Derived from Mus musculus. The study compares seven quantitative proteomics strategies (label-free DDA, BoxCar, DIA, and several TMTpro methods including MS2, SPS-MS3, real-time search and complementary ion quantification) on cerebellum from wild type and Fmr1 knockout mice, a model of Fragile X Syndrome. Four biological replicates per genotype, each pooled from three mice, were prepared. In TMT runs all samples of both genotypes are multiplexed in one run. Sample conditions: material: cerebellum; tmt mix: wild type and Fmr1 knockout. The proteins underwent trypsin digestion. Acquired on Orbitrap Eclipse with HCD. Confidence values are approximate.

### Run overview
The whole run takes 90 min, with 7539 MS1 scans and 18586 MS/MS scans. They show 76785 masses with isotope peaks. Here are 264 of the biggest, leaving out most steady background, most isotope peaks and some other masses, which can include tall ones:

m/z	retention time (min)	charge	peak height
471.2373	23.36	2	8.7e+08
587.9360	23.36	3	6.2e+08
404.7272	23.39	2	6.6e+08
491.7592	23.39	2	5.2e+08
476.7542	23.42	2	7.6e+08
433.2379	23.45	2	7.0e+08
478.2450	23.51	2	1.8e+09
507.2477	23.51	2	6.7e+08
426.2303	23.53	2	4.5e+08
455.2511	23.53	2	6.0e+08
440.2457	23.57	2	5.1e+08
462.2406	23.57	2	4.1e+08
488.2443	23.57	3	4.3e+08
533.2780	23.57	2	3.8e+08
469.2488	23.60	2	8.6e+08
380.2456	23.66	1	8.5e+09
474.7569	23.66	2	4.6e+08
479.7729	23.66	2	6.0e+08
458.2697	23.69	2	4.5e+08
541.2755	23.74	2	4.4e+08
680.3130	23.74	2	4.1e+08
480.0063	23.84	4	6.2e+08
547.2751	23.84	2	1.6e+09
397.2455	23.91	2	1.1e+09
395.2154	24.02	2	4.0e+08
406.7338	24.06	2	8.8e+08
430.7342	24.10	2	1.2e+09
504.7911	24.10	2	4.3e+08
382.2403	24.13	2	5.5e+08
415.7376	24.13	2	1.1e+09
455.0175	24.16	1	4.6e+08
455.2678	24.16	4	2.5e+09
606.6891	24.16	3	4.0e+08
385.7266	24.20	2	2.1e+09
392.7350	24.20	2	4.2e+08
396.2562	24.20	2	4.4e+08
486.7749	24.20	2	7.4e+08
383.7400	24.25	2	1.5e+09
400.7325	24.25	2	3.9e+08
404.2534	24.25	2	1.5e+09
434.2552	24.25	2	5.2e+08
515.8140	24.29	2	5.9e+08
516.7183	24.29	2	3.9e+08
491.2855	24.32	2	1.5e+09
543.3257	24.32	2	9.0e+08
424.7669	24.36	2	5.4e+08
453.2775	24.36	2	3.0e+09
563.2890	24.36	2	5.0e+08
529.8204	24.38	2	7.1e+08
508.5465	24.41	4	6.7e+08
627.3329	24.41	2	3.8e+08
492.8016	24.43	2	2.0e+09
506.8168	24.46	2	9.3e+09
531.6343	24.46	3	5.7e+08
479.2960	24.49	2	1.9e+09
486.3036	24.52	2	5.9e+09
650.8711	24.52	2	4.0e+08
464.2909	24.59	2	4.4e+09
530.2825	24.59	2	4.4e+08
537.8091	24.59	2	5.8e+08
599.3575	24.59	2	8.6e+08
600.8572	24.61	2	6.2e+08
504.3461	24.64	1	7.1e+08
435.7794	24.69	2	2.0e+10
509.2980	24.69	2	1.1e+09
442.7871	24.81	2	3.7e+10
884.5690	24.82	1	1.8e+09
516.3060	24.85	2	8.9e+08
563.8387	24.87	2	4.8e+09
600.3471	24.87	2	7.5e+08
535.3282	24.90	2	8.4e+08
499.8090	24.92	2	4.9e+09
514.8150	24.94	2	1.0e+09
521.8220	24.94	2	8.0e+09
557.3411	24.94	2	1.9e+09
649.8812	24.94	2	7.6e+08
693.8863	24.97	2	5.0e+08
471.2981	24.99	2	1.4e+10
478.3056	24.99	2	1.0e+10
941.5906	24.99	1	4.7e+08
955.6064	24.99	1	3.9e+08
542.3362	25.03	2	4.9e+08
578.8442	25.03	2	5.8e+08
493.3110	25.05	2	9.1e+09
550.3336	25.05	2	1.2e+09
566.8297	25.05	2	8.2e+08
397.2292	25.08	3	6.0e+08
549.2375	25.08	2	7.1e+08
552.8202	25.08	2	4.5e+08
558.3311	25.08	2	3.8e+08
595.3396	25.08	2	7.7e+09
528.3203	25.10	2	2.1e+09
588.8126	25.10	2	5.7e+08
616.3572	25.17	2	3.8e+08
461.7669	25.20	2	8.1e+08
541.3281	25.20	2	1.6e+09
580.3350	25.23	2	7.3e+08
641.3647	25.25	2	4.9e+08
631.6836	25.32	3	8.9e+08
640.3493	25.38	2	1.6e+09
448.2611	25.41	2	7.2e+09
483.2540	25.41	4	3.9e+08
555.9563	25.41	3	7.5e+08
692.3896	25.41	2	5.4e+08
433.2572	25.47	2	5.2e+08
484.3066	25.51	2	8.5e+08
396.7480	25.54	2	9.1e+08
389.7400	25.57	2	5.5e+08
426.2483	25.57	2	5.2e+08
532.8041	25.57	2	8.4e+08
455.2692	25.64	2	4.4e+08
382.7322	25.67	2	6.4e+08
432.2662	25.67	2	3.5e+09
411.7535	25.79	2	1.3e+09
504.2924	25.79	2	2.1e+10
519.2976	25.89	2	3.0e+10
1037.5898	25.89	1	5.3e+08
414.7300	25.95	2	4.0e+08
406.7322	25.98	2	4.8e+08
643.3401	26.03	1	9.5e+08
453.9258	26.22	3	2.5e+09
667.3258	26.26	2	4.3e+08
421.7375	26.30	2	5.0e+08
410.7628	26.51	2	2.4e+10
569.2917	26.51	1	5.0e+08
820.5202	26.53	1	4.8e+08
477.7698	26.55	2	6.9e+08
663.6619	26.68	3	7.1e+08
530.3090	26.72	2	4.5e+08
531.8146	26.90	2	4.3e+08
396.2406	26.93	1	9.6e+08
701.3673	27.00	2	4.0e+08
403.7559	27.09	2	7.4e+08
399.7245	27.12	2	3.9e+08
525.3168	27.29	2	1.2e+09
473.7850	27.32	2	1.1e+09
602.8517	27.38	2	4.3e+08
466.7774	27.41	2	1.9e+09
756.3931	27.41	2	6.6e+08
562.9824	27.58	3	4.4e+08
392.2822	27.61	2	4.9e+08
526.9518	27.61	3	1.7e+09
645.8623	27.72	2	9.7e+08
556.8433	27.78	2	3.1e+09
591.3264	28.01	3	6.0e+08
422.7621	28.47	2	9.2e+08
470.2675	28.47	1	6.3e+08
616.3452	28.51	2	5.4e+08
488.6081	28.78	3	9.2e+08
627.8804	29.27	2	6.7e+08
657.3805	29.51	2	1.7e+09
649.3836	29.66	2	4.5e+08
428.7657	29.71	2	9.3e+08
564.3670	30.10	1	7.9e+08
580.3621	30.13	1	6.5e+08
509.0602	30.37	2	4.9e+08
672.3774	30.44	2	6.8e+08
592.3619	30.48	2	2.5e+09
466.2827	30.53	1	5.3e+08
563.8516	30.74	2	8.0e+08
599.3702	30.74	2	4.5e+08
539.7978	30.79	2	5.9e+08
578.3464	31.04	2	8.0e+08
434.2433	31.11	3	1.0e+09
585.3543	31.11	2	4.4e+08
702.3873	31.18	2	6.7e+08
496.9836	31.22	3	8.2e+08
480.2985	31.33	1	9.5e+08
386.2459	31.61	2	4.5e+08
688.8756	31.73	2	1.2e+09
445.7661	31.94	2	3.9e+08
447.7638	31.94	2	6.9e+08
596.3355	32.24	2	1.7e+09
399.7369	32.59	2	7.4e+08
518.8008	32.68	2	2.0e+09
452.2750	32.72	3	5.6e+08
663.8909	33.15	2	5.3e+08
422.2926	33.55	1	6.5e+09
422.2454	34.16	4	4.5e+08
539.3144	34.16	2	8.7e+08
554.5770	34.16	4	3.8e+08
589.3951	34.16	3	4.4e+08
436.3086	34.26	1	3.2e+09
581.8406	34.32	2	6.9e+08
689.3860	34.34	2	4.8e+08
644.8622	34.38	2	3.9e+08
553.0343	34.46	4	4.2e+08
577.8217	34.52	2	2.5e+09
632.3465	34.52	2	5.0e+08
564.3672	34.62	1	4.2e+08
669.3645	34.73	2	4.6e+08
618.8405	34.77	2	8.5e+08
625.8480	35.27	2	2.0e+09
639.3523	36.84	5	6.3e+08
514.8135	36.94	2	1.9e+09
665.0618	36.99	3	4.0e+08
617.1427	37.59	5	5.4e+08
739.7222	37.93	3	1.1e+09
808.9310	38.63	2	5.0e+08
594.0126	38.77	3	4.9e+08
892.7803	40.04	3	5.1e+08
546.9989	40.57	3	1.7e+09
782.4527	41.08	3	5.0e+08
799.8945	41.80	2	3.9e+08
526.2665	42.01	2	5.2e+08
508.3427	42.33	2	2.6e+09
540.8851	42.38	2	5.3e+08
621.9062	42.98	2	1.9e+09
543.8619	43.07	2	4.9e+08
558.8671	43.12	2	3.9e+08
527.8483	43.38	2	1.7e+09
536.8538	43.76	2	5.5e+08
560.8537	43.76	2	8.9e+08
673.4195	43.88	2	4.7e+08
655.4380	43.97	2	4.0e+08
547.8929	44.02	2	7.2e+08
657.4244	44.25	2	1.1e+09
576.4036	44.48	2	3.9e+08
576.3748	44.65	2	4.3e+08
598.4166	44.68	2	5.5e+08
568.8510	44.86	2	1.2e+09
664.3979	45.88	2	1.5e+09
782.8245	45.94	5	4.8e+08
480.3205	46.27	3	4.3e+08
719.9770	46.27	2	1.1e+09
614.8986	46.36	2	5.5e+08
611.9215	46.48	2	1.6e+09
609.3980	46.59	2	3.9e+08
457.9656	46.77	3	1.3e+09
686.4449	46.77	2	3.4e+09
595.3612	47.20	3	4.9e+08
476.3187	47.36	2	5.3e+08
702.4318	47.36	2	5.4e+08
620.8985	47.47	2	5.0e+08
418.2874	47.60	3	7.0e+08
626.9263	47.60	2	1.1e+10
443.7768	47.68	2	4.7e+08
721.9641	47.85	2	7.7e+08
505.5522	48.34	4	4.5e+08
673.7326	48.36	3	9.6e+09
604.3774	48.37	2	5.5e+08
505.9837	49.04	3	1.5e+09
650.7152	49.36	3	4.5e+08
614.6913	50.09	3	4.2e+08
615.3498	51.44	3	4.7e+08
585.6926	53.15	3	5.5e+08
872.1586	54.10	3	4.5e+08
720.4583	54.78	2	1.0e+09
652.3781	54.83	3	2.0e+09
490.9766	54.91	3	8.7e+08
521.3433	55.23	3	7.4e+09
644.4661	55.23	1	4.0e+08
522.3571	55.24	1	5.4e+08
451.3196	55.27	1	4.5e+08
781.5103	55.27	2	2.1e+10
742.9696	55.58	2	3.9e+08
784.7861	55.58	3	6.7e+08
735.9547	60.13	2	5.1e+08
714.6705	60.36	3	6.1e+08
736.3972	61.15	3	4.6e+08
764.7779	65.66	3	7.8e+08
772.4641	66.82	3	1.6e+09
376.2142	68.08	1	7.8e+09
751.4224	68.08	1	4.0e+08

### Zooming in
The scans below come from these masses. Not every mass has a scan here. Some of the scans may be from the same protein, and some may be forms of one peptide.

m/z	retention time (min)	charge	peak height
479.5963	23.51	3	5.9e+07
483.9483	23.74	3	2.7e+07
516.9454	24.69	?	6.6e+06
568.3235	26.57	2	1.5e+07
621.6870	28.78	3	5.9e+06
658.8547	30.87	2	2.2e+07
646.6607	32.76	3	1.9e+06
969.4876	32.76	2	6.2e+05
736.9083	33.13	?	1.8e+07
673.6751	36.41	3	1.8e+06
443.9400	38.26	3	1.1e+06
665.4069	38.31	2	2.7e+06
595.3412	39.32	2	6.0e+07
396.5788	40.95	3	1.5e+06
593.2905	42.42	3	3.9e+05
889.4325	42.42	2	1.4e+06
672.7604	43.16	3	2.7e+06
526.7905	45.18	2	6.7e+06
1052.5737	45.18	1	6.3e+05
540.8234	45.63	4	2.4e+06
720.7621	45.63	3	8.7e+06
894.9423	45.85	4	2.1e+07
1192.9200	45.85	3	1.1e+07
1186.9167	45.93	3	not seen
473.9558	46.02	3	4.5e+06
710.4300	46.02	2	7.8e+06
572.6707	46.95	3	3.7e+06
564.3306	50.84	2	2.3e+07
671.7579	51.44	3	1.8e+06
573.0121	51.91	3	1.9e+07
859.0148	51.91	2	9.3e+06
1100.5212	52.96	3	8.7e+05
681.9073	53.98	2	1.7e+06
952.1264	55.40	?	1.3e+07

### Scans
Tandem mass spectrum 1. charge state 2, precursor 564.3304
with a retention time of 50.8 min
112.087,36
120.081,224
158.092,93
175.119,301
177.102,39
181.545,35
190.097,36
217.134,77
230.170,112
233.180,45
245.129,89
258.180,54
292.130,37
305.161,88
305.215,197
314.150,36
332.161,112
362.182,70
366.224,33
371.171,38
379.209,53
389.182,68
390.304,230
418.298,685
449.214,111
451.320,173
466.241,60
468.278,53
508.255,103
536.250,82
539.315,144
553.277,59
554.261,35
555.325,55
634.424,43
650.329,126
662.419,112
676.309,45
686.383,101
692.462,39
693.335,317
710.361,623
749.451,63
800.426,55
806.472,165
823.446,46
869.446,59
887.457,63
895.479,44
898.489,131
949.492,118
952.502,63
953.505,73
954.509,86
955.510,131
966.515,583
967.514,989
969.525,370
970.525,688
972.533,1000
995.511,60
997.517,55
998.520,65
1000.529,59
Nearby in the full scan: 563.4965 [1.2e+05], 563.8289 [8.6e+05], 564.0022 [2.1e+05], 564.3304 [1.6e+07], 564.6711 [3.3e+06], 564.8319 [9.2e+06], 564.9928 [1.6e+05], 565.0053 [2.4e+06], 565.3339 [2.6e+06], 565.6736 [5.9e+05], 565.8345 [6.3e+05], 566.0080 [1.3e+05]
Assigned peaks: y1 +R at 175.12; y3 +GF at 379.21; y4 +S at 466.24; y6 +PF at 710.36; b1 +(tmtpro)-L at 418.30; b3 +PF at 662.42; b4 +S at 749.45; b5 +G at 806.47; y1-NH3 at 158.09; y2-NH3 at 305.16; y3-NH3 at 362.18; y4-NH3 at 449.21; y6-NH3 at 693.34; a1 at 390.30; a3 at 634.42; precursor-H2O^2+ at 555.33; internal-FSG at 292.13; internal-PFS-H2O at 314.15; internal-PFS at 332.16; internal-PFSG at 389.18; internal-PFSGF at 536.25; immonium R-NH3 at 112.09; immonium F at 120.08; whole tag at 305.22
Peptide matches:
- (tmtpro)-LPFSGFR (almost certain)

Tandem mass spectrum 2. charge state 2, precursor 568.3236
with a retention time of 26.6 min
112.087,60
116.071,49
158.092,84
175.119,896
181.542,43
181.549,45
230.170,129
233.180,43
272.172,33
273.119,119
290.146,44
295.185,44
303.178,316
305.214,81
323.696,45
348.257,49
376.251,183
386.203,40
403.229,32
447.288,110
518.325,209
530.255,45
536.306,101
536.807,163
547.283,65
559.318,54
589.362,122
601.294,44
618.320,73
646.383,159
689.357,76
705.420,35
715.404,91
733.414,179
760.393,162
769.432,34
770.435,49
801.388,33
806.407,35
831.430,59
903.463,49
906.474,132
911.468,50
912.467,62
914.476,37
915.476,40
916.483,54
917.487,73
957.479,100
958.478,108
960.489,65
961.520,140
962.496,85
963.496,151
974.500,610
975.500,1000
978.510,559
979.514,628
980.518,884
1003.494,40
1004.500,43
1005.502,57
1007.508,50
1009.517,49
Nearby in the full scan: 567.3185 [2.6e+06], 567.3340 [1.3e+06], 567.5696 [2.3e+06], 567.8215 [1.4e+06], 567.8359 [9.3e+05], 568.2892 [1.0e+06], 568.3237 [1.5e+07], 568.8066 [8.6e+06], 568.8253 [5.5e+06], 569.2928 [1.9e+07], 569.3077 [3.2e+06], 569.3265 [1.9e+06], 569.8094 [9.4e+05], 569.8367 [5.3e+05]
Assigned peaks: y1 +R at 175.12; y2 +D at 290.15; y3 +L at 403.23; y5 +GS at 547.28; y6 +A at 618.32; y7 +A at 689.36; y8 +A at 760.39; b1 +(tmtpro)-A at 376.25; b2 +A at 447.29; b3 +A at 518.33; b4 +A at 589.36; b5 +G at 646.38; b6 +S at 733.41; b8 +LD at 961.52; y1-NH3 at 158.09; y2-NH3 at 273.12; y3-NH3 at 386.20; y5-NH3 at 530.26; y6-NH3 at 601.29; b6-H2O at 715.40; a1 at 348.26; a6 at 705.42; precursor-H2O^2+ at 559.32; immonium R-NH3 at 112.09; whole tag at 305.21
Peptide matches:
- (tmtpro)-AAAAGSLDR (almost certain)

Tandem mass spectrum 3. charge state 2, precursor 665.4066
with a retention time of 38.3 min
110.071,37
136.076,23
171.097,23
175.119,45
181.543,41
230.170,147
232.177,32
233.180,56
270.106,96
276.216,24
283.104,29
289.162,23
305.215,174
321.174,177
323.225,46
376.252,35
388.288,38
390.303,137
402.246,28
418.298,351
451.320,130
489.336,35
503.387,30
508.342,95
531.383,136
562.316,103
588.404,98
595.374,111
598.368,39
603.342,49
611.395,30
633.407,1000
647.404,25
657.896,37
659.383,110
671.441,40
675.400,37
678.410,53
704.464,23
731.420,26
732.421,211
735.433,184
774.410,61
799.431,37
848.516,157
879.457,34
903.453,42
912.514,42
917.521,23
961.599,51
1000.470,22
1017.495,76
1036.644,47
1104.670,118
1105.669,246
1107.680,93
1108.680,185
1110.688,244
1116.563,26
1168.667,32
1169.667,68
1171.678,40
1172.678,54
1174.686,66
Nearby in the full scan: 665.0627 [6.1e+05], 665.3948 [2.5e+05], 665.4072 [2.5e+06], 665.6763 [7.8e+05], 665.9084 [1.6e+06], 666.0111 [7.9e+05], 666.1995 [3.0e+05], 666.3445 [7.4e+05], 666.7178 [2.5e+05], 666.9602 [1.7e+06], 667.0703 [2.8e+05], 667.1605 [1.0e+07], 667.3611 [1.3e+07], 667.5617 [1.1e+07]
Assigned peaks: y1 +K(tmtpro) at 451.32; y2 +G at 508.34; y3 +S at 595.37; y5 +GM(ox) at 799.43; y6 +L at 912.51; b1 +(tmtpro)-L at 418.30; b2 +L at 531.38; b3 +G at 588.40; b4 +M(ox) at 735.43; y4-CH4SO at 678.41; y6-CH4SO at 848.52; b4-CH4SO at 671.44; a1 at 390.30; a2 at 503.39; precursor-CH4SO^2+ at 633.41; whole tag at 305.22
Peptide matches:
- (tmtpro)-LLGM(ox)SGK(tmtpro) (almost certain)

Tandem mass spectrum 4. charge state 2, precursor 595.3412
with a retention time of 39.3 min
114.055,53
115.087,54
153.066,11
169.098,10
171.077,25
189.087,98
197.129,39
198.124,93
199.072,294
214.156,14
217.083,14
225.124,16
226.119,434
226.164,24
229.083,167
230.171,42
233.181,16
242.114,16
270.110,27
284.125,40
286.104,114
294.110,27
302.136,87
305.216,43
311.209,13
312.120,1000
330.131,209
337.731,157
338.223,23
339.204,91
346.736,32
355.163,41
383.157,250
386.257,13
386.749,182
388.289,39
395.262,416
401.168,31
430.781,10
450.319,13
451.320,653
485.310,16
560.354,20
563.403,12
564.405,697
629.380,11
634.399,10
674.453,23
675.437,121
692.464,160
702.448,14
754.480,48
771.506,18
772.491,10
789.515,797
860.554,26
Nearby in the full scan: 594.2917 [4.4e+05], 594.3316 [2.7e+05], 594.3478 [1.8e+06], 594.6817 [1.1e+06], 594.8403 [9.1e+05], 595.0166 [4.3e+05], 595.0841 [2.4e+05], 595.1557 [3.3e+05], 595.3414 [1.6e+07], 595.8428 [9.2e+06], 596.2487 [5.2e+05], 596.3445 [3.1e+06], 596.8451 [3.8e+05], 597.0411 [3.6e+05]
Assigned peaks: y1 +K(tmtpro) at 451.32; y2 +L at 564.41; y3 +Q at 692.46; y4 +P at 789.52; y4^2+ at 395.26; y5 +A at 860.55; y5^2+ at 430.78; b1 +(ac)-A at 114.06; b2 +D at 229.08; b3 +T at 330.13; b4 +A at 401.17; y3-H2O at 674.45; y3-NH3 at 675.44; y4-H2O at 771.51; y4-NH3 at 772.49; y4-NH3^2+ at 386.75; b3-H2O at 312.12; b4-H2O at 383.16; a3 at 302.14; internal-AP at 169.10; internal-DT-CO at 189.09; internal-PQ-CO at 198.12; internal-DT-H2O at 199.07; internal-DT at 217.08; internal-PQ at 226.12; internal-PQL at 339.20; whole tag at 305.22
Peptide matches:
- (ac)-ADTAPQLK(tmtpro) (almost certain)

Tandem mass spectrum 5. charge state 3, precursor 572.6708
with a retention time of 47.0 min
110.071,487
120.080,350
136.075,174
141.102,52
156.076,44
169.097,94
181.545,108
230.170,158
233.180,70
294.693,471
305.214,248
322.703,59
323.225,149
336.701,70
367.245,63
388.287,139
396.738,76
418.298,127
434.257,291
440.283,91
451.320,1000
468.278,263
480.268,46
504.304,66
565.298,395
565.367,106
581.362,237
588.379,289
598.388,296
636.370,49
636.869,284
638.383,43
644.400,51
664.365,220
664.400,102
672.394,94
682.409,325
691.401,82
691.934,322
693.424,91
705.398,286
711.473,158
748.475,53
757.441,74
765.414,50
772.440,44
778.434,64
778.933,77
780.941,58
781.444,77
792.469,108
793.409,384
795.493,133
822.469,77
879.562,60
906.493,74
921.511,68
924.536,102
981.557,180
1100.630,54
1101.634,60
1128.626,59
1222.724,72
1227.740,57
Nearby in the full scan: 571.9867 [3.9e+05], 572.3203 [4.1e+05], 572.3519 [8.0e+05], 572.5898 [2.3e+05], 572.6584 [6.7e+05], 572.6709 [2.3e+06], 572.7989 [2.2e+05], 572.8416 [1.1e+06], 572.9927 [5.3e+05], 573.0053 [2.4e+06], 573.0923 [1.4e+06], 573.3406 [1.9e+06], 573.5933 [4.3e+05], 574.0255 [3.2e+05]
Assigned peaks: y1 +K(tmtpro) at 451.32; y2 +H at 588.38; y2^2+ at 294.69; y4 +GF at 792.47; y4^2+ at 396.74; y5 +E at 921.51; b1 +(tmtpro)-Y at 468.28; b2 +L at 581.36; b3 +T at 682.41; b4 +L at 795.49; b5 +E at 924.54; b6 +G at 981.56; b7 +F at 1128.63; b3-H2O at 664.40; a1 at 440.28; a7 at 1100.63; immonium H at 110.07; immonium F at 120.08; immonium Y at 136.08; whole tag at 305.21; a7 iso1 at 1101.63
Peptide matches:
- (tmtpro)-YLTLEGFHK(tmtpro) (almost certain)
Probably mixed in: (tmtpro)-EMVELPLRHPALFK(tmtpro) (4+), giving b2 at 565.30; y2 at 598.39; b3 at 664.37; y3 at 711.47; b4 at 793.41; y5 at 879.56; b5 at 906.49

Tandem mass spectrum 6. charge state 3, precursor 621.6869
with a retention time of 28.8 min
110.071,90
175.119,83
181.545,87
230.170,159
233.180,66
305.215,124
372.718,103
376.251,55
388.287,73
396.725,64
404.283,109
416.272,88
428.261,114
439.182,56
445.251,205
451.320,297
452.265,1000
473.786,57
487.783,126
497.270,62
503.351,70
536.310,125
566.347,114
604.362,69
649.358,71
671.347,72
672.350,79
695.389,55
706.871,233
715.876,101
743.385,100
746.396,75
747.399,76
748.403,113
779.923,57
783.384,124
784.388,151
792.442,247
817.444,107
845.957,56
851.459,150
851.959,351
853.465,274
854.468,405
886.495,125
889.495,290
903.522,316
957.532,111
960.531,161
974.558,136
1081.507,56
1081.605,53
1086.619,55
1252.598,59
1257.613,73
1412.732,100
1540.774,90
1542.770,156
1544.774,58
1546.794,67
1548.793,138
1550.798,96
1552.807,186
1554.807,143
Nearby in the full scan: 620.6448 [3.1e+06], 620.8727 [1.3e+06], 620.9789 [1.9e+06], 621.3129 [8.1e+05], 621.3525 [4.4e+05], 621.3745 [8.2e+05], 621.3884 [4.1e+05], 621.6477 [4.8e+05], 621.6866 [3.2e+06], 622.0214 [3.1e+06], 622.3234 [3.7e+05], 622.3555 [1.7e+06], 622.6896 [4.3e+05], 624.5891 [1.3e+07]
Assigned peaks: y1 +K(tmtpro) at 451.32; y2 +D at 566.35; y3 +E at 695.39; y4 +P at 792.44; y4^2+ at 396.73; y5 +P at 889.50; y5^2+ at 445.25; y6 +A at 960.53; b1 +(tmtpro)-V at 404.28; b2 +V at 503.35; b5 +RED at 903.52; b5^2+ at 452.27; b6 +A at 974.56; b6^2+ at 487.78; b7^2+ +P at 536.31; b9^2+ +PE at 649.36; b10 +D at 1412.73; b10^2+ at 706.87; b5-NH3 at 886.50; b6-NH3 at 957.53; internal-PPED at 439.18; whole tag at 305.22
Peptide matches:
- (tmtpro)-VVREDAPPEDK(tmtpro) (almost certain)

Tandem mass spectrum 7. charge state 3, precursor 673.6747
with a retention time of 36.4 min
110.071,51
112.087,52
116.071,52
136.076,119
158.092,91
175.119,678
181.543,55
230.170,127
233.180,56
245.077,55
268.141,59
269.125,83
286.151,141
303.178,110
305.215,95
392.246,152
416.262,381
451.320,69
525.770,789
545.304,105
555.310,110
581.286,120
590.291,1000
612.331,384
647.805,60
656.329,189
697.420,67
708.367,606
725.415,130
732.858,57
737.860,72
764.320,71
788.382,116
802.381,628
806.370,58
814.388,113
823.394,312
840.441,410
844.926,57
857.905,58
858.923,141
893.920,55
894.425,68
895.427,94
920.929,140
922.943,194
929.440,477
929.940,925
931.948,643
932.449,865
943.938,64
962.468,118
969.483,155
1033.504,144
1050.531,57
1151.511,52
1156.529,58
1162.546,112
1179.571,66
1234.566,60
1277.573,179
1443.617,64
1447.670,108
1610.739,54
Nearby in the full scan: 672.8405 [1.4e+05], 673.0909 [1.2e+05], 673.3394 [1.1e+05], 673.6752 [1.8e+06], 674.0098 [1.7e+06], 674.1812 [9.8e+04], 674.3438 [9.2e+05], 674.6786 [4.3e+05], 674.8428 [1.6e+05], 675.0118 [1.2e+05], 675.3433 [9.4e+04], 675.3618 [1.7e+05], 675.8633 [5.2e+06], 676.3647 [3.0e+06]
Assigned peaks: y1 +R at 175.12; y2 +Q at 303.18; y3 +I at 416.26; y4 +E at 545.30; y5 +Y at 708.37; y6 +D at 823.39; y8 +AR at 1050.53; y8^2+ at 525.77; y9 +E at 1179.57; y9^2+ at 590.29; y10^2+ +D at 647.81; y12^2+ +GI at 732.86; y13^2+ +Y at 814.39; b1 +(tmtpro)-S at 392.25; b2 +Y at 555.31; b3 +G at 612.33; b4 +I at 725.42; b5 +D at 840.44; b6 +E at 969.48; b9^2+ +ARD at 656.33; b10^2+ +Y at 737.86; b11^2+ +E at 802.38; b12^2+ +I at 858.92; y1-NH3 at 158.09; y2-NH3 at 286.15; y6-NH3 at 806.37; y7-NH3 at 962.47; y8-NH3 at 1033.50; y9-NH3 at 1162.55; y9-H2O^2+ at 581.29; y10-NH3 at 1277.57; y12-NH3 at 1447.67; y13-NH3 at 1610.74; a4 at 697.42; internal-DE at 245.08; immonium R-NH3 at 112.09; immonium Y at 136.08; whole tag at 305.22
Peptide matches:
- (tmtpro)-SYGIDEARDYEIQR (almost certain)

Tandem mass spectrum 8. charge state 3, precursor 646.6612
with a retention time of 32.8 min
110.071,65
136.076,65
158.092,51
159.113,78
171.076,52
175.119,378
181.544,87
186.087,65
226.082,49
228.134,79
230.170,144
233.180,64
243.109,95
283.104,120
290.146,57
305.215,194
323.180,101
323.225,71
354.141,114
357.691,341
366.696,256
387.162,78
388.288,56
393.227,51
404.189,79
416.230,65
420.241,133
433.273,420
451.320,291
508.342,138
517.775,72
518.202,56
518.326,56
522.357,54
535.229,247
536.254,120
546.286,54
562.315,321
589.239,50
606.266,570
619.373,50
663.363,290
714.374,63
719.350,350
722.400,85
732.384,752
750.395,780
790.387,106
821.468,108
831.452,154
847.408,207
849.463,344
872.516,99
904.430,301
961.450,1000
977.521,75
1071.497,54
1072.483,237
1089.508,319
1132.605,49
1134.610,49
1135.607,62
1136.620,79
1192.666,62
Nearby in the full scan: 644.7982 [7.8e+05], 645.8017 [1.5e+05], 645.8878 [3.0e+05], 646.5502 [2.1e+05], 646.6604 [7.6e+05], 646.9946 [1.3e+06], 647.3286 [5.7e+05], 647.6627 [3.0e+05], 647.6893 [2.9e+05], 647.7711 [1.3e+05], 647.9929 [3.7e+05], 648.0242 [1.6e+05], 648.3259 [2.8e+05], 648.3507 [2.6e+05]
Assigned peaks: y1 +R at 175.12; y2 +D at 290.15; y3 +N at 404.19; y4 +M at 535.23; y5 +A at 606.27; y6 +L at 719.35; y7 +A at 790.39; y8 +G at 847.41; y9 +G at 904.43; y10 +G at 961.45; y11 +Q at 1089.51; b1 +(tmtpro)-Q at 433.27; b2 +E at 562.32; b3 +T at 663.36; b4 +S at 750.40; b5 +V at 849.46; b6 +Q at 977.52; y1-NH3 at 158.09; y3-NH3 at 387.16; y4-NH3 at 518.20; y5-NH3 at 589.24; y11-H2O at 1071.50; y11-NH3 at 1072.48; y11-H2O^2+ at 536.25; b4-H2O at 732.38; b5-H2O at 831.45; a4 at 722.40; a5 at 821.47; internal-QG at 186.09; internal-VQ at 228.13; internal-QGG at 243.11; whole tag at 305.22
Peptide matches:
- (tmtpro)-QETSVQGGGALAMNDR (almost certain)

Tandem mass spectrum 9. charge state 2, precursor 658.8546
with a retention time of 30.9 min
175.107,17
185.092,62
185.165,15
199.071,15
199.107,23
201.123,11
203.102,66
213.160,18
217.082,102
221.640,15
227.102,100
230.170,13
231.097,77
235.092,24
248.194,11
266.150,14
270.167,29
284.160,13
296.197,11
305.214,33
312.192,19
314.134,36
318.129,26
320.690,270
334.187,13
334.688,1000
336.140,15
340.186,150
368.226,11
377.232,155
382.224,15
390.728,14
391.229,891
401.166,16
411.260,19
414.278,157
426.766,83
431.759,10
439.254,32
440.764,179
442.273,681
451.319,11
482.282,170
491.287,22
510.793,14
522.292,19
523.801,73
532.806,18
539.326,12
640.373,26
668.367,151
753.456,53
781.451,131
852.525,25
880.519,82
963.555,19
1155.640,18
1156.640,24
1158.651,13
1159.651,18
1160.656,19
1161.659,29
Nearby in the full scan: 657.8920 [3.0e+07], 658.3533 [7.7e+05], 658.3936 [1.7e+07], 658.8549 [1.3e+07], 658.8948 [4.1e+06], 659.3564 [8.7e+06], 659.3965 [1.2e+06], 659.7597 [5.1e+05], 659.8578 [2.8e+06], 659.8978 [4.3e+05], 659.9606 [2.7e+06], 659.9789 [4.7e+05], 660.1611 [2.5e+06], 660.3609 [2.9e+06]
Assigned peaks: y2 +ES at 235.09; y3 +T at 336.14; b1 +(tmtpro)-H at 442.27; b2 +P at 539.33; b3 +E at 668.37; b4 +L at 781.45; b4^2+ at 391.23; b5 +V at 880.52; b5^2+ at 440.76; b6^2+ +T at 491.29; y2-H2O at 217.08; y3-H2O at 318.13; b4-H2O^2+ at 382.22; b5-H2O^2+ at 431.76; b6-H2O at 963.56; b6-H2O^2+ at 482.28; b7-H2O^2+ at 532.81; a1 at 414.28; a3 at 640.37; a4 at 753.46; a5 at 852.53; internal-TT-CO at 175.11; internal-TT-H2O at 185.09; internal-LV-CO at 185.17; internal-PE-CO at 199.11; internal-VT at 201.12; internal-TT at 203.10; internal-LV at 213.16; internal-PE at 227.10; internal-TE at 231.10; internal-PEL at 340.19; internal-PELV at 439.25; whole tag at 305.21
Peptide matches:
- (tmtpro)-HPELVTTES (almost certain)

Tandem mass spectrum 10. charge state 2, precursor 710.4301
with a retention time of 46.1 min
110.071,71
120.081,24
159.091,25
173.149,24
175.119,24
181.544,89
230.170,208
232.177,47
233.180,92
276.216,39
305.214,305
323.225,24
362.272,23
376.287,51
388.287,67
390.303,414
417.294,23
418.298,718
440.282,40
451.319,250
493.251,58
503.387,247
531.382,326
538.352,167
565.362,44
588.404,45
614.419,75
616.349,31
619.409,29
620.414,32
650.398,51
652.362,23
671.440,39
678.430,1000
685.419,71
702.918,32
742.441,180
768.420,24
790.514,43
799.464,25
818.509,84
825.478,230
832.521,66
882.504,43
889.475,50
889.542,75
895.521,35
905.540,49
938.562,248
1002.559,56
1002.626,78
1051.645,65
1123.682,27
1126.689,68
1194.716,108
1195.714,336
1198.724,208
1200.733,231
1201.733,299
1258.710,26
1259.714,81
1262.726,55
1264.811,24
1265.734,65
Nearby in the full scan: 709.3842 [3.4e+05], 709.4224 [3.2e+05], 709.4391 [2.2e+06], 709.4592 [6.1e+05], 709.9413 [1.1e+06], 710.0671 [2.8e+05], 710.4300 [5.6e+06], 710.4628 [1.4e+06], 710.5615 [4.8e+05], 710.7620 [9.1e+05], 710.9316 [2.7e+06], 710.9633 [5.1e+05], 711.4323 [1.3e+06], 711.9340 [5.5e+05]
Assigned peaks: y1 +K(tmtpro) at 451.32; y2 +S at 538.35; y3 +F at 685.42; y4 +G at 742.44; y5 +M(ox) at 889.48; y6 +I at 1002.56; b1 +(tmtpro)-I at 418.30; b2 +I at 531.38; b5 +M(ox)GF at 882.50; y5-CH4SO at 825.48; y6-CH4SO at 938.56; b3-CH4SO at 614.42; b4-CH4SO at 671.44; b5-CH4SO at 818.51; b6-CH4SO at 905.54; a1 at 390.30; a2 at 503.39; precursor-CH4SO^2+ at 678.43; immonium F at 120.08; whole tag at 305.21
Peptide matches:
- (tmtpro)-IIM(ox)GFSK(tmtpro) (almost certain)

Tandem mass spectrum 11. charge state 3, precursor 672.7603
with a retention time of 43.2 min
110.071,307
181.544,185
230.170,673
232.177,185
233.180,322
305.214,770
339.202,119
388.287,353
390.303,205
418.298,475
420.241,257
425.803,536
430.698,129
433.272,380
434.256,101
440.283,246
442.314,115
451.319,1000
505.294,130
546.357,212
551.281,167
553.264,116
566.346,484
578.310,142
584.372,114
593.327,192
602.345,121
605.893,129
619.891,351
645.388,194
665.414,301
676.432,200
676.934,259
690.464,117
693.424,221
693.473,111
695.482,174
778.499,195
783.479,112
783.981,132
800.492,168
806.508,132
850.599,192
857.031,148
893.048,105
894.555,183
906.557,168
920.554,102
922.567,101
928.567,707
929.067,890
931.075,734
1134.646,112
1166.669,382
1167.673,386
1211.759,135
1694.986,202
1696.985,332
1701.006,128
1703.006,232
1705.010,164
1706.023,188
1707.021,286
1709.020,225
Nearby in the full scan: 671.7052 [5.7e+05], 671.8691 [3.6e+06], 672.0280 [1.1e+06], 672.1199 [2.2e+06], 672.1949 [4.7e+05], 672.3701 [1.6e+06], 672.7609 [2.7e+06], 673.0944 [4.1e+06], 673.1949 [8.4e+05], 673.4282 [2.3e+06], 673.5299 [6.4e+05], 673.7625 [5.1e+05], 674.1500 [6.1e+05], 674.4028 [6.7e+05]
Assigned peaks: y1 +K(tmtpro) at 451.32; y2 +D at 566.35; y3 +V at 665.41; y4 +L at 778.50; y6 +GA at 906.56; y8 +PY at 1166.67; b1 +(tmtpro)-L at 418.30; b2 +K(tmtpro) at 850.60; b2^2+ at 425.80; b5^2+ +PYG at 584.37; b6^2+ +A at 619.89; b7^2+ +L at 676.43; b9^2+ +VD at 783.48; a1 at 390.30; internal-K(tmtpro)PY at 693.42; whole tag at 305.21; b7^2+ iso1 at 676.93; b9^2+ iso1 at 783.98; y8 iso1 at 1167.67
Peptide matches:
- (tmtpro)-LK(tmtpro)PYGALVDK(tmtpro) (almost certain)

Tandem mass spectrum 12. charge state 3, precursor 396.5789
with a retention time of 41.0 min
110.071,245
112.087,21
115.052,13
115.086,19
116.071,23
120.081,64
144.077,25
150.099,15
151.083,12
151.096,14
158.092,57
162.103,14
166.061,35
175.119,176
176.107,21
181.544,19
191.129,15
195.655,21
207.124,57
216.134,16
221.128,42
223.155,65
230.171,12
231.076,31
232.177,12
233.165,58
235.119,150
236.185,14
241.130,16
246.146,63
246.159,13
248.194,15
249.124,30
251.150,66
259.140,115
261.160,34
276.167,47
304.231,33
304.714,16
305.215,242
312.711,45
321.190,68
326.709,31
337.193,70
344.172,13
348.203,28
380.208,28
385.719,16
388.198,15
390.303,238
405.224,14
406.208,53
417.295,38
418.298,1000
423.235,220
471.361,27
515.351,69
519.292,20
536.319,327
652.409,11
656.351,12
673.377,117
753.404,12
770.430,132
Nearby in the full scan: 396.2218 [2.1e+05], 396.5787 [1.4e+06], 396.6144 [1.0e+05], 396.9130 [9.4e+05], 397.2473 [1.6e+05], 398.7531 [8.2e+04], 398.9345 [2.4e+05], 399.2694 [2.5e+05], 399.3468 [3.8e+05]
Assigned peaks: y1 +R at 175.12; y2 +T at 276.17; y3 +F at 423.24; y4 +L at 536.32; y5 +H at 673.38; y5^2+ at 337.19; y6 +P at 770.43; y6^2+ at 385.72; b1 +(tmtpro)-L at 418.30; b2 +P at 515.35; b3 +H at 652.41; b3^2+ at 326.71; y1-NH3 at 158.09; y2-NH3 at 259.14; y3-H2O at 405.22; y3-NH3 at 406.21; y4-NH3 at 519.29; y5-NH3 at 656.35; y6-NH3 at 753.40; a1 at 390.30; internal-PH-CO at 207.12; internal-FT-CO at 221.13; internal-HL-CO at 223.16; internal-LF-CO at 233.17; internal-PH at 235.12; internal-FT at 249.12; internal-HL at 251.15; internal-LF at 261.16; internal-PHL at 348.20; immonium H at 110.07; immonium R-NH3 at 112.09; immonium F at 120.08; whole tag at 305.22
Peptide matches:
- (tmtpro)-LPHLFTR (almost certain)

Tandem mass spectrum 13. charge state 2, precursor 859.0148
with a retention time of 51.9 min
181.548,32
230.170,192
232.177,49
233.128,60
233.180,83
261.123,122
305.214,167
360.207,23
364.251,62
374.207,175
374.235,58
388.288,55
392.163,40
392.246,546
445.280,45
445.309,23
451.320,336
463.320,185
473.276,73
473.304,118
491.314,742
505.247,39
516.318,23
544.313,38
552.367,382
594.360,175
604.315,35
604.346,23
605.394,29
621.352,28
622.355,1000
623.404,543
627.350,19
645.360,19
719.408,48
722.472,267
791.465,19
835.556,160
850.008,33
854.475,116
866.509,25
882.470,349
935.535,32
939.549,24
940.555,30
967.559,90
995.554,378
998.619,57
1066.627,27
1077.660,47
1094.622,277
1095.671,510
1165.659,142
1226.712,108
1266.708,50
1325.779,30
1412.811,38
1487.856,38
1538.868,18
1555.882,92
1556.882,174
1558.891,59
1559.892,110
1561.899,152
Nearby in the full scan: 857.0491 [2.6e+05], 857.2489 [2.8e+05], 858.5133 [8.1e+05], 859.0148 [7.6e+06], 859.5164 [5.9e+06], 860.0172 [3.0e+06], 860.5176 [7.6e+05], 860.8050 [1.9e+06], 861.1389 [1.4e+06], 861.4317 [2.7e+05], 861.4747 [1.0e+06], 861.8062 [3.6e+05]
Assigned peaks: y1 +K(tmtpro) at 451.32; y2 +T at 552.37; y3 +A at 623.40; y4 +V at 722.47; y5 +L at 835.56; y6 +Y at 998.62; y7 +P at 1095.67; y8 +M at 1226.71; y9 +V at 1325.78; b1 +(tmtpro)-S at 392.25; b2 +V at 491.31; b3 +M at 622.36; b4 +P at 719.41; b5 +Y at 882.47; b6 +L at 995.55; b7 +V at 1094.62; b8 +A at 1165.66; b9 +T at 1266.71; y3-H2O at 605.39; y7-H2O at 1077.66; b2-H2O at 473.30; b3-H2O at 604.35; a1 at 364.25; a2 at 463.32; a3 at 594.36; a5 at 854.48; a6 at 967.56; a7 at 1066.63; precursor-H2O^2+ at 850.01; internal-PY-CO at 233.13; internal-PY at 261.12; internal-PYL at 374.21; internal-MPY at 392.16; internal-PYLV at 473.28; internal-MPYL at 505.25; internal-PYLVA at 544.31; internal-PYLVAT at 645.36; whole tag at 305.21
Peptide matches:
- (tmtpro)-SVMPYLVATK(tmtpro) (almost certain)

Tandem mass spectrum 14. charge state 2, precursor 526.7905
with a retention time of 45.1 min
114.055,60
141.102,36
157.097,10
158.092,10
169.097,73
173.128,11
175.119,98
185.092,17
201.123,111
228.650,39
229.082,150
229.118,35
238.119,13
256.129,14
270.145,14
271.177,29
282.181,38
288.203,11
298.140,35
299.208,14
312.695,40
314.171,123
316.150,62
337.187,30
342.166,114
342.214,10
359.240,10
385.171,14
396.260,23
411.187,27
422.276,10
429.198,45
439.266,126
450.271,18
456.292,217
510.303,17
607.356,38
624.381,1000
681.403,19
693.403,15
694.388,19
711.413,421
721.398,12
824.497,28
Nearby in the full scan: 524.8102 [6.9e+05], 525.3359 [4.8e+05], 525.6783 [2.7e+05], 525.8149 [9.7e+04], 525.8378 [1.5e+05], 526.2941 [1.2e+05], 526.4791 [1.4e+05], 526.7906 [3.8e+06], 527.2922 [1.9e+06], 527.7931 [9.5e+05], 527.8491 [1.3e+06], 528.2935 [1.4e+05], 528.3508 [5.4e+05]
Assigned peaks: y1 +R at 175.12; y2 +L at 288.20; y3 +A at 359.24; y4 +P at 456.29; y6 +PA at 624.38; y6^2+ at 312.70; y7 +S at 711.41; y8 +L at 824.50; b1 +(ac)-A at 114.06; b2 +D at 229.08; b3 +L at 342.17; b4 +S at 429.20; y1-NH3 at 158.09; y2-NH3 at 271.18; y3-NH3 at 342.21; y4-NH3 at 439.27; y5-NH3 at 510.30; y6-NH3 at 607.36; y7-H2O at 693.40; y7-NH3 at 694.39; b4-H2O at 411.19; a3 at 314.17; internal-PA-CO at 141.10; internal-SP-CO at 157.10; internal-PA at 169.10; internal-LS-CO at 173.13; internal-SP at 185.09; internal-LS at 201.12; internal-DL at 229.12; internal-SPA-H2O at 238.12; internal-SPA at 256.13; internal-PAL at 282.18; internal-DLS-H2O at 298.14; internal-DLS at 316.15; internal-PAPA at 337.19; internal-PAPAL at 450.27
Peptide matches:
- (ac)-ADLSPAPALR (almost certain)

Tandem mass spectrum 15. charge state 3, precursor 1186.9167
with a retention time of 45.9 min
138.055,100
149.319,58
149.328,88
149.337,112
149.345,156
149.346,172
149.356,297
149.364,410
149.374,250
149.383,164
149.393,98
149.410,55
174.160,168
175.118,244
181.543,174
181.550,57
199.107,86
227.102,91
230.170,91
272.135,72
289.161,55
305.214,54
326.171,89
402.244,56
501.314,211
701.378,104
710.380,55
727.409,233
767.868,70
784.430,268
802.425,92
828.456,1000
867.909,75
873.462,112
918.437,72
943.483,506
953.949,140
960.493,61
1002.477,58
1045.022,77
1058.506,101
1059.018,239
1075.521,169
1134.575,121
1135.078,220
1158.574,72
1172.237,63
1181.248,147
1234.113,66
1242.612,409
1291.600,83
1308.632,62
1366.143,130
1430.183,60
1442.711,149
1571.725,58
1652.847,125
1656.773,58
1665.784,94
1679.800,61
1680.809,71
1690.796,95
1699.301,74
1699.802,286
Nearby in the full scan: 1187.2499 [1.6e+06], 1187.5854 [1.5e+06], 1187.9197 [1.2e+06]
Assigned peaks: y1 +R at 175.12; y2 +N at 289.16; y3 +L at 402.24; y4 +V at 501.31; y6 +PE at 727.41; y7 +T at 828.46; y8 +D at 943.48; y9 +D at 1058.51; y13 at 1442.71; y15 +PL at 1652.85; y21^2+ at 1134.58; y23^2+ +SE at 1242.61; b4 at 701.38; b5 +T at 802.43; b6 +A at 873.46; b7 +S at 960.49; b8 +D at 1075.52; b10 +SE at 1291.60; b12^2+ +SR at 767.87; b14^2+ +AE at 867.91; b15^2+ +T at 918.44; b16^2+ +A at 953.95; b17^2+ +P at 1002.48; b18^2+ +L at 1059.02; b23^2+ at 1308.63; b24^2+ +D at 1366.14; y2-NH3 at 272.14; y6-NH3 at 710.38; precursor-NH3^3+ at 1181.25; internal-PT at 199.11; internal-PE at 227.10; internal-PEV at 326.17; whole tag at 305.21; y21^2+ iso1 at 1135.08
Peptide matches:
- (tmtpro)-LD(-h2o)GETASDSESRAETAPLPTSVDDTPEVLNR (more likely than not)

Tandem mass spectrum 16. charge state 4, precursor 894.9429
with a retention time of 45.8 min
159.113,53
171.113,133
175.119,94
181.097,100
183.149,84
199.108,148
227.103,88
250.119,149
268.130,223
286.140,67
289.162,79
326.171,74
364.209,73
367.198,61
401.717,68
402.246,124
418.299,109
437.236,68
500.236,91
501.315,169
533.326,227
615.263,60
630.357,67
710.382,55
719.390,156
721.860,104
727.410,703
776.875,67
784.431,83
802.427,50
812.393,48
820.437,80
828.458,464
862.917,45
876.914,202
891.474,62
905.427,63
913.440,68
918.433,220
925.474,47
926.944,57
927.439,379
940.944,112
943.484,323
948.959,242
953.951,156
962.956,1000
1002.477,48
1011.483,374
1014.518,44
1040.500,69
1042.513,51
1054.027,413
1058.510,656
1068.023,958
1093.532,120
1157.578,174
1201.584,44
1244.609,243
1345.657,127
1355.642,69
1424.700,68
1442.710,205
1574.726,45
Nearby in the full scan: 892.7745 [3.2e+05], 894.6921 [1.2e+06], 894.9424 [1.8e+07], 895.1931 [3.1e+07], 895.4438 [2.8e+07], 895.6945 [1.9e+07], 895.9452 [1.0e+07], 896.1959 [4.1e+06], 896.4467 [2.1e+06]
Assigned peaks: y1 +R at 175.12; y2 +N at 289.16; y3 +L at 402.25; y4 +V at 501.32; y5 +E at 630.36; y6 +P at 727.41; y6^2+ at 364.21; y7 +T at 828.46; y8 +D at 943.48; y9 +D at 1058.51; y10 +V at 1157.58; y11 +S at 1244.61; y12 +T at 1345.66; y13 +P at 1442.71; y13^2+ at 721.86; b1 +(tmtpro)-L at 418.30; b2 +D at 533.33; b4 +GE at 719.39; b5 +T at 820.44; b6 +A at 891.47; b8 +SD at 1093.53; b12^2+ at 776.88; b13^2+ +A at 812.39; b14^2+ +E at 876.91; b15^2+ +T at 927.44; b16^2+ +A at 962.96; b17^2+ +P at 1011.48; b18^2+ +L at 1068.02; y6-NH3 at 710.38; y8-H2O at 925.47; y9-H2O at 1040.50; y13-H2O at 1424.70; b5-H2O at 802.43; b15-H2O^2+ at 918.43; b16-H2O^2+ at 953.95; b17-H2O^2+ at 1002.48; b21-H2O^2+ at 1201.58; internal-PT-CO at 171.11; internal-PT-H2O at 181.10; internal-PT at 199.11; internal-PE at 227.10; internal-PTS-H2O at 268.13; internal-PTS at 286.14; internal-PEV at 326.17; internal-PTSVD at 500.24; internal-PTSVDD at 615.26
Peptide matches:
- (tmtpro)-LDGETASDSESRAETAPLPTSVDDTPEVLNR (almost certain)

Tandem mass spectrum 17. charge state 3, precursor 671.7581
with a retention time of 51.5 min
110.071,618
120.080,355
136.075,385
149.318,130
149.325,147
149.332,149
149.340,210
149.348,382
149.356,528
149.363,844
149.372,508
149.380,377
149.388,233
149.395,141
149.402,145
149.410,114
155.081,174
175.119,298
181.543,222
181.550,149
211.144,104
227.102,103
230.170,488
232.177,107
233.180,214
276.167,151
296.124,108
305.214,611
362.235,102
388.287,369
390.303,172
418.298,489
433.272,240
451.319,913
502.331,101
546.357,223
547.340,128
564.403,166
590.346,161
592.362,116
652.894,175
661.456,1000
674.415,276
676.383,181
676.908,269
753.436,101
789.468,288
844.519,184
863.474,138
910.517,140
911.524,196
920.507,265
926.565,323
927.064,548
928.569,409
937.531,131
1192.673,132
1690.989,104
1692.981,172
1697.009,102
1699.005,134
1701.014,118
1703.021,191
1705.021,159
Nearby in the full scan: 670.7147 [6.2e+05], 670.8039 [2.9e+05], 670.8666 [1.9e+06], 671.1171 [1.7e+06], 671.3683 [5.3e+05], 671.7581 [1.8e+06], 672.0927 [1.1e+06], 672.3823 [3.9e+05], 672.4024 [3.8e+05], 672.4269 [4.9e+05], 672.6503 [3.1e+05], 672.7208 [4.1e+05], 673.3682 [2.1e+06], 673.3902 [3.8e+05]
Assigned peaks: y1 +K(tmtpro) at 451.32; y2 +L at 564.40; y3 +P at 661.46; b1 +(tmtpro)-L at 418.30; b2 +E at 547.34; b3 +E at 676.38; b4 +L at 789.47; b5 +M at 920.51; b6^2+ +K(tmtpro) at 676.91; a1 at 390.30; whole tag at 305.21
Peptide matches:
- (tmtpro)-LEELMK(tmtpro)PLK(tmtpro) (almost certain)

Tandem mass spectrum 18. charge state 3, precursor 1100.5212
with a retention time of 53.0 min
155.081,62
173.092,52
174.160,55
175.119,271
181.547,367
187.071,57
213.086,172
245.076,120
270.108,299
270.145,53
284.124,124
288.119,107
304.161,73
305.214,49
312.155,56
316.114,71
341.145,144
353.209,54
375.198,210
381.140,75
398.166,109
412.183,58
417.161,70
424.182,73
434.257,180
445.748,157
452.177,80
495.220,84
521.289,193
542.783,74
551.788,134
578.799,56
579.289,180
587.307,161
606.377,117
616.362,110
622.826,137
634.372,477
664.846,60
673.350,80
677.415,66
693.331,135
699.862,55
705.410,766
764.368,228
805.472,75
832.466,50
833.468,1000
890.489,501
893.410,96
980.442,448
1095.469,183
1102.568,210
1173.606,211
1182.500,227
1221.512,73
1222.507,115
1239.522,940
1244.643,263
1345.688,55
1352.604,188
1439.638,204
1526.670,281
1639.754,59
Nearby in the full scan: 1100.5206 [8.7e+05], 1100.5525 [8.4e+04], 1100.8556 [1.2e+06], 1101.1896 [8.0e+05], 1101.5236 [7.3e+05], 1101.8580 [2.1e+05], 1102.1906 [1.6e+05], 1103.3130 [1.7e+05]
Assigned peaks: y1 +R at 175.12; y2 +E at 304.16; y3 +A at 375.20; y5 +GF at 579.29; y6 +N at 693.33; y7 +A at 764.37; y8 +E at 893.41; y9 +S at 980.44; y10 +D at 1095.47; y11 +S at 1182.50; y12 +G at 1239.52; y13 +L at 1352.60; y14 +S at 1439.64; y15 +S at 1526.67; y16 +L at 1639.75; b1 +(tmtpro)-E at 434.26; b2 +S at 521.29; b3 +L at 634.37; b4 +A at 705.41; b5 +Q at 833.47; b6 +G at 890.49; b8 +PD at 1102.57; b9 +A at 1173.61; b10 +A at 1244.64; b11 +T at 1345.69; y12-H2O at 1221.51; b3-H2O at 616.36; a3 at 606.38; a4 at 677.42; a5 at 805.47; internal-GP at 155.08; internal-AT at 173.09; internal-DA at 187.07; internal-PD at 213.09; internal-DE at 245.08; internal-GPD at 270.11; internal-PDA at 284.12; internal-TAD at 288.12; internal-ADE at 316.11; internal-GPDA at 341.15; internal-QGPD at 398.17; internal-TADE at 417.16; whole tag at 305.21
Peptide matches:
- (tmtpro)-ESLAQGPDAATADELSSLGSDSEANGFAER (almost certain)

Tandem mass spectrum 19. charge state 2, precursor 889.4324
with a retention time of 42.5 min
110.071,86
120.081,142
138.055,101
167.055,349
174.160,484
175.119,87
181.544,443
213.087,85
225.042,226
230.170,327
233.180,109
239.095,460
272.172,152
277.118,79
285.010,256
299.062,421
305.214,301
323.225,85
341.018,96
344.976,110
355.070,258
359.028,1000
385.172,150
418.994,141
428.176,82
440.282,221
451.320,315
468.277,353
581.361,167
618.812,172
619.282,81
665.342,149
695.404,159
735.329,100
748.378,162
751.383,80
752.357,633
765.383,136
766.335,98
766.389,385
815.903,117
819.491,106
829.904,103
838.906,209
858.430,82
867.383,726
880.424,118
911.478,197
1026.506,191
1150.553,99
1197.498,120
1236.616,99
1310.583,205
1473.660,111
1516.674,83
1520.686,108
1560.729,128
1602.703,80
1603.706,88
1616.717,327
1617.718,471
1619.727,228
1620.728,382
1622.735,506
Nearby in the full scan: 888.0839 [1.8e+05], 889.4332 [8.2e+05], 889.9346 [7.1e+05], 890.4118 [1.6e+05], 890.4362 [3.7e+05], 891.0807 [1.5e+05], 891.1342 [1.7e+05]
Assigned peaks: y6 at 752.36; y7 +D at 867.38; y10 +NTD at 1197.50; y11 +L at 1310.58; b1 +(tmtpro)-Y at 468.28; b2 +L at 581.36; b3 +N at 695.40; b5 +TD at 911.48; b6 +D at 1026.51; b10^2+ at 765.38; b11^2+ +E at 829.90; y6-NH3 at 735.33; b8-NH3 at 1236.62; b8-NH3^2+ at 618.81; a1 at 440.28; precursor-H2O^2+ at 880.42; immonium F at 120.08; whole tag at 305.21
Peptide matches:
- (tmtpro)-YLNTDDRAFEET (almost certain)

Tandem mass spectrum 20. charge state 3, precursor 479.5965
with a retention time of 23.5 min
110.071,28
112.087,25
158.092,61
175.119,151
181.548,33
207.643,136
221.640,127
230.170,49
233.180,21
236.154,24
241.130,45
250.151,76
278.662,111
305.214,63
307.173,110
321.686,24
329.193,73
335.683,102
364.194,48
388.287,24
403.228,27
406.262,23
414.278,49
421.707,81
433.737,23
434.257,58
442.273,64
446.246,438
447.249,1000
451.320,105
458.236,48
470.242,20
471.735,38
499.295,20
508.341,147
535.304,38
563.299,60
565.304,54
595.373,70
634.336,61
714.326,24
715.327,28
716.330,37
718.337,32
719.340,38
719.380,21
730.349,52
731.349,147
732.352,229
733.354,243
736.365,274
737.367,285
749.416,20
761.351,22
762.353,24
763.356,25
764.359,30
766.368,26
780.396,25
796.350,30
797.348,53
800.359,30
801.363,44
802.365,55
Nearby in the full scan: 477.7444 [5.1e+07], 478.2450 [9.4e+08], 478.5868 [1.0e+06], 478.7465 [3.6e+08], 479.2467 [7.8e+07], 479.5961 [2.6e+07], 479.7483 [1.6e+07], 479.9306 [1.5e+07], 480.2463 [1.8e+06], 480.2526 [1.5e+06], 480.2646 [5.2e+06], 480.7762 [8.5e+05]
Assigned peaks: y1 +K(tmtpro) at 451.32; y2 +G at 508.34; y3 +S at 595.37; b1 +(tmtpro)-H at 442.27; b1^2+ at 221.64; b2 +G at 499.30; b2^2+ at 250.15; b3^2+ +G at 278.66; b4^2+ +G at 307.17; b5^2+ +G at 335.68; b6^2+ +G at 364.19; b7^2+ +D at 421.71; y5-H2O at 749.42; a1 at 414.28; immonium H at 110.07; whole tag at 305.21
Peptide matches:
- (tmtpro)-HGGGGGDSGK(tmtpro) (almost certain)

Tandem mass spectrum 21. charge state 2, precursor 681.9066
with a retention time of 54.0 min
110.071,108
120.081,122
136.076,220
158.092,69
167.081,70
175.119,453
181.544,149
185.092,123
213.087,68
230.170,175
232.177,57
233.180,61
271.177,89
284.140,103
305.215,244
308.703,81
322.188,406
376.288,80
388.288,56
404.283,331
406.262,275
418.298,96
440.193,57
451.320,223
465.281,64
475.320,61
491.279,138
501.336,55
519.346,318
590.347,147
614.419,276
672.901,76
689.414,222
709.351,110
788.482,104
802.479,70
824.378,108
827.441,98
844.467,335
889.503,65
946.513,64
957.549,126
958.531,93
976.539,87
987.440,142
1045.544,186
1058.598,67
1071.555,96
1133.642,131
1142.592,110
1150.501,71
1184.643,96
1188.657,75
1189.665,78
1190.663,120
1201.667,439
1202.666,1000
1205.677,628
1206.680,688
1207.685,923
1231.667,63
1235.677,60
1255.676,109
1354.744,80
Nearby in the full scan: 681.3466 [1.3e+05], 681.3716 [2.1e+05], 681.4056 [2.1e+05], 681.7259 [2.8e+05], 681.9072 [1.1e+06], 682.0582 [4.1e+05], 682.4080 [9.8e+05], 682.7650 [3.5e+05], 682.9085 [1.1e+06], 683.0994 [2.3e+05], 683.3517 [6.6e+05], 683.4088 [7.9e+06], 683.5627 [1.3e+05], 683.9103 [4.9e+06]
Assigned peaks: y1 +R at 175.12; y7 at 844.47; y8 +L at 957.55; b1 +(tmtpro)-T at 406.26; b2 +L at 519.35; b4 +PW at 802.48; b5 +S at 889.50; b6 +S at 976.54; y1-NH3 at 158.09; y2-NH3 at 271.18; y7-NH3 at 827.44; b2-H2O at 501.34; b6-H2O at 958.53; precursor-H2O^2+ at 672.90; whole tag at 305.22
Peptide matches:
- (tmtpro)-TLPWSSVLR (almost certain)

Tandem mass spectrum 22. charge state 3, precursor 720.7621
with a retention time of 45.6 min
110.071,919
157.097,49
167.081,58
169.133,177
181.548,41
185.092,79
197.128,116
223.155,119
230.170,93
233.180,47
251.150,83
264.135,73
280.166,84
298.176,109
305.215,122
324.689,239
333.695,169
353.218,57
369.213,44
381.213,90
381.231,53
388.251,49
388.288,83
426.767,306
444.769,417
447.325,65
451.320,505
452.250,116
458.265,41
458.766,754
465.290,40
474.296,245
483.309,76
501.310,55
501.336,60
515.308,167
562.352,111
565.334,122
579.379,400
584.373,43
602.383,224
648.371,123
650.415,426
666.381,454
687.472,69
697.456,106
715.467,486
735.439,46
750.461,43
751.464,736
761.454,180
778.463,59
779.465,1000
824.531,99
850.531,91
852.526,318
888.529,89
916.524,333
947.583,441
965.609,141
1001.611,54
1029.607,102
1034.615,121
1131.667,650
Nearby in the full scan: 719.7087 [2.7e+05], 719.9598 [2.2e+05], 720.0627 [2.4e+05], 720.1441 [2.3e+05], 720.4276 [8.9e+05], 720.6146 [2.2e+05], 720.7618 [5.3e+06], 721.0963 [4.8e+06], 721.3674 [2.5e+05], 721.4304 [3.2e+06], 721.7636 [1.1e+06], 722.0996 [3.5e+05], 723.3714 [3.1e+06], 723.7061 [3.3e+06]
Assigned peaks: y1 +K(tmtpro) at 451.32; y2 +Q at 579.38; y3 +A at 650.42; y4 +T at 751.46; y5 +V at 850.53; y6 +P at 947.58; y6^2+ at 474.30; y7 +S at 1034.62; y8 +P at 1131.67; b1 +(tmtpro)-M(ox) at 452.25; b2 +I at 565.33; b3 +T at 666.38; b4 +I at 779.47; b5 +H at 916.52; b5^2+ at 458.77; b6 +L at 1029.61; b6^2+ at 515.31; y2-NH3 at 562.35; y6-H2O^2+ at 465.29; b2-CH4SO at 501.34; b3-CH4SO at 602.38; b3-H2O at 648.37; b4-CH4SO at 715.47; b4-H2O at 761.45; b5-CH4SO at 852.53; b6-CH4SO at 965.61; a5 at 888.53; a6 at 1001.61; internal-PS-CO at 157.10; internal-PS-H2O at 167.08; internal-PV-CO at 169.13; internal-PS at 185.09; internal-PV at 197.13; internal-IH-CO at 223.16; internal-IH at 251.15; internal-LPS-H2O at 280.17; internal-LPS at 298.18; internal-PVTA at 369.21; internal-PSPV at 381.21; immonium H at 110.07; whole tag at 305.22
Peptide matches:
- (tmtpro)-M(ox)ITIHLPSPVTAQK(tmtpro) (almost certain)

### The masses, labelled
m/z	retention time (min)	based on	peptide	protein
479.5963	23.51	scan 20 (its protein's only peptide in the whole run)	(tmtpro)-HGGGGGDSGK(tmtpro)	Kcnc3 (rests on one peptide)
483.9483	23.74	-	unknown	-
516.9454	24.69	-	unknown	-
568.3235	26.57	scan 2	(tmtpro)-AAAAGSLDR	Lemd3
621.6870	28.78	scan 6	(tmtpro)-VVREDAPPEDK(tmtpro)	Cds2
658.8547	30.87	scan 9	(tmtpro)-HPELVTTES	Sestd1
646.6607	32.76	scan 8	(tmtpro)-QETSVQGGGALAMNDR	Lemd3
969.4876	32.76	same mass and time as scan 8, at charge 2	(tmtpro)-QETSVQGGGALAMNDR	Lemd3
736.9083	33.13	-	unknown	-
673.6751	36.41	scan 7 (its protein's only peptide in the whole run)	(tmtpro)-SYGIDEARDYEIQR	Ptk2 (or a close relative) (rests on one peptide)
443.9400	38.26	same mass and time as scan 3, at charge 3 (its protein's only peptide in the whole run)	(tmtpro)-LLGM(ox)SGK(tmtpro)	Npm1 (rests on one peptide)
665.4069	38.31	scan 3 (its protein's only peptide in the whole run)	(tmtpro)-LLGM(ox)SGK(tmtpro)	Npm1 (rests on one peptide)
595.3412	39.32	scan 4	(ac)-ADTAPQLK(tmtpro)	Dcps
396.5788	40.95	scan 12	(tmtpro)-LPHLFTR	Hectd4
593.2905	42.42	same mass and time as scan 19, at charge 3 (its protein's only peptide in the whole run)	(tmtpro)-YLNTDDRAFEET	Napepld (rests on one peptide)
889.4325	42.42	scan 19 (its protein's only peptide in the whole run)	(tmtpro)-YLNTDDRAFEET	Napepld (rests on one peptide)
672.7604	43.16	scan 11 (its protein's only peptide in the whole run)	(tmtpro)-LK(tmtpro)PYGALVDK(tmtpro)	Col6a1 (rests on one peptide)
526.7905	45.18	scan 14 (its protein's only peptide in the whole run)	(ac)-ADLSPAPALR	Lysmd2 (rests on one peptide)
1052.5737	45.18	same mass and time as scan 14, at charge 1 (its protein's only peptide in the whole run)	(ac)-ADLSPAPALR	Lysmd2 (rests on one peptide)
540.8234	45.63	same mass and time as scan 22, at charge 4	(tmtpro)-M(ox)ITIHLPSPVTAQK(tmtpro)	Eef2
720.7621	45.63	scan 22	(tmtpro)-M(ox)ITIHLPSPVTAQK(tmtpro)	Eef2
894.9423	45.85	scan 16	(tmtpro)-LDGETASDSESRAETAPLPTSVDDTPEVLNR	Cds2
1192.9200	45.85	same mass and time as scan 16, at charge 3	(tmtpro)-LDGETASDSESRAETAPLPTSVDDTPEVLNR	Cds2
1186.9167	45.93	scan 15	(tmtpro)-LD(-h2o)GETASDSESRAETAPLPTSVDDTPEVLNR (uncertain)	Cds2, if the peptide is right
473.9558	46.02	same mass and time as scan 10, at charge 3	(tmtpro)-IIM(ox)GFSK(tmtpro)	Hsd17b12
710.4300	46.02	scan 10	(tmtpro)-IIM(ox)GFSK(tmtpro)	Hsd17b12
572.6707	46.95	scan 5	(tmtpro)-YLTLEGFHK(tmtpro)	Hectd4
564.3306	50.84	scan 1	(tmtpro)-LPFSGFR	Dcps
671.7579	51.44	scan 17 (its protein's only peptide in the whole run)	(tmtpro)-LEELMK(tmtpro)PLK(tmtpro)	Sfswap (rests on one peptide)
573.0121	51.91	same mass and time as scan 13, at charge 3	(tmtpro)-SVMPYLVATK(tmtpro)	Hsd17b12
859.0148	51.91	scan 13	(tmtpro)-SVMPYLVATK(tmtpro)	Hsd17b12
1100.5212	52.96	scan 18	(tmtpro)-ESLAQGPDAATADELSSLGSDSEANGFAER	Tbc1d10a
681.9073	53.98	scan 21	(tmtpro)-TLPWSSVLR	Tbc1d10a
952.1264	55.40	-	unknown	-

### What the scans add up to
- Scans 1 and 4: 2 peptides of m7GpppX diphosphatase (Dcps, Q9DAR7). These scans cover residues 2-9 and 41-47 of its 338 residues.
- Scans 2 and 8: 2 peptides of Inner nuclear membrane protein Man1 (Lemd3, Q9WU40). These scans cover residues 313-337 of its 921 residues.
- Scans 5 and 12: 2 peptides of HECT domain E3 ubiquitin protein ligase 4 (Hectd4, E9Q2E4). These scans cover residues 2883-2889 and 3830-3838 of its 4418 residues.
- Scans 6 and 16: 2 peptides of Phosphatidate cytidylyltransferase 2 (Cds2, Q99L43). These scans cover residues 8-18 and 26-56 of its 444 residues. Scan 15 may belong here too.
- Scans 10 and 13: 2 peptides of Very-long-chain 3-oxoacyl-CoA reductase (Hsd17b12, O70503). These scans cover residues 229-238 and 293-299 of its 312 residues.
- Scans 18 and 21: 2 peptides of TBC1 domain family member 10A (Tbc1d10a, P58802). These scans cover residues 24-53 and 282-290 of its 500 residues.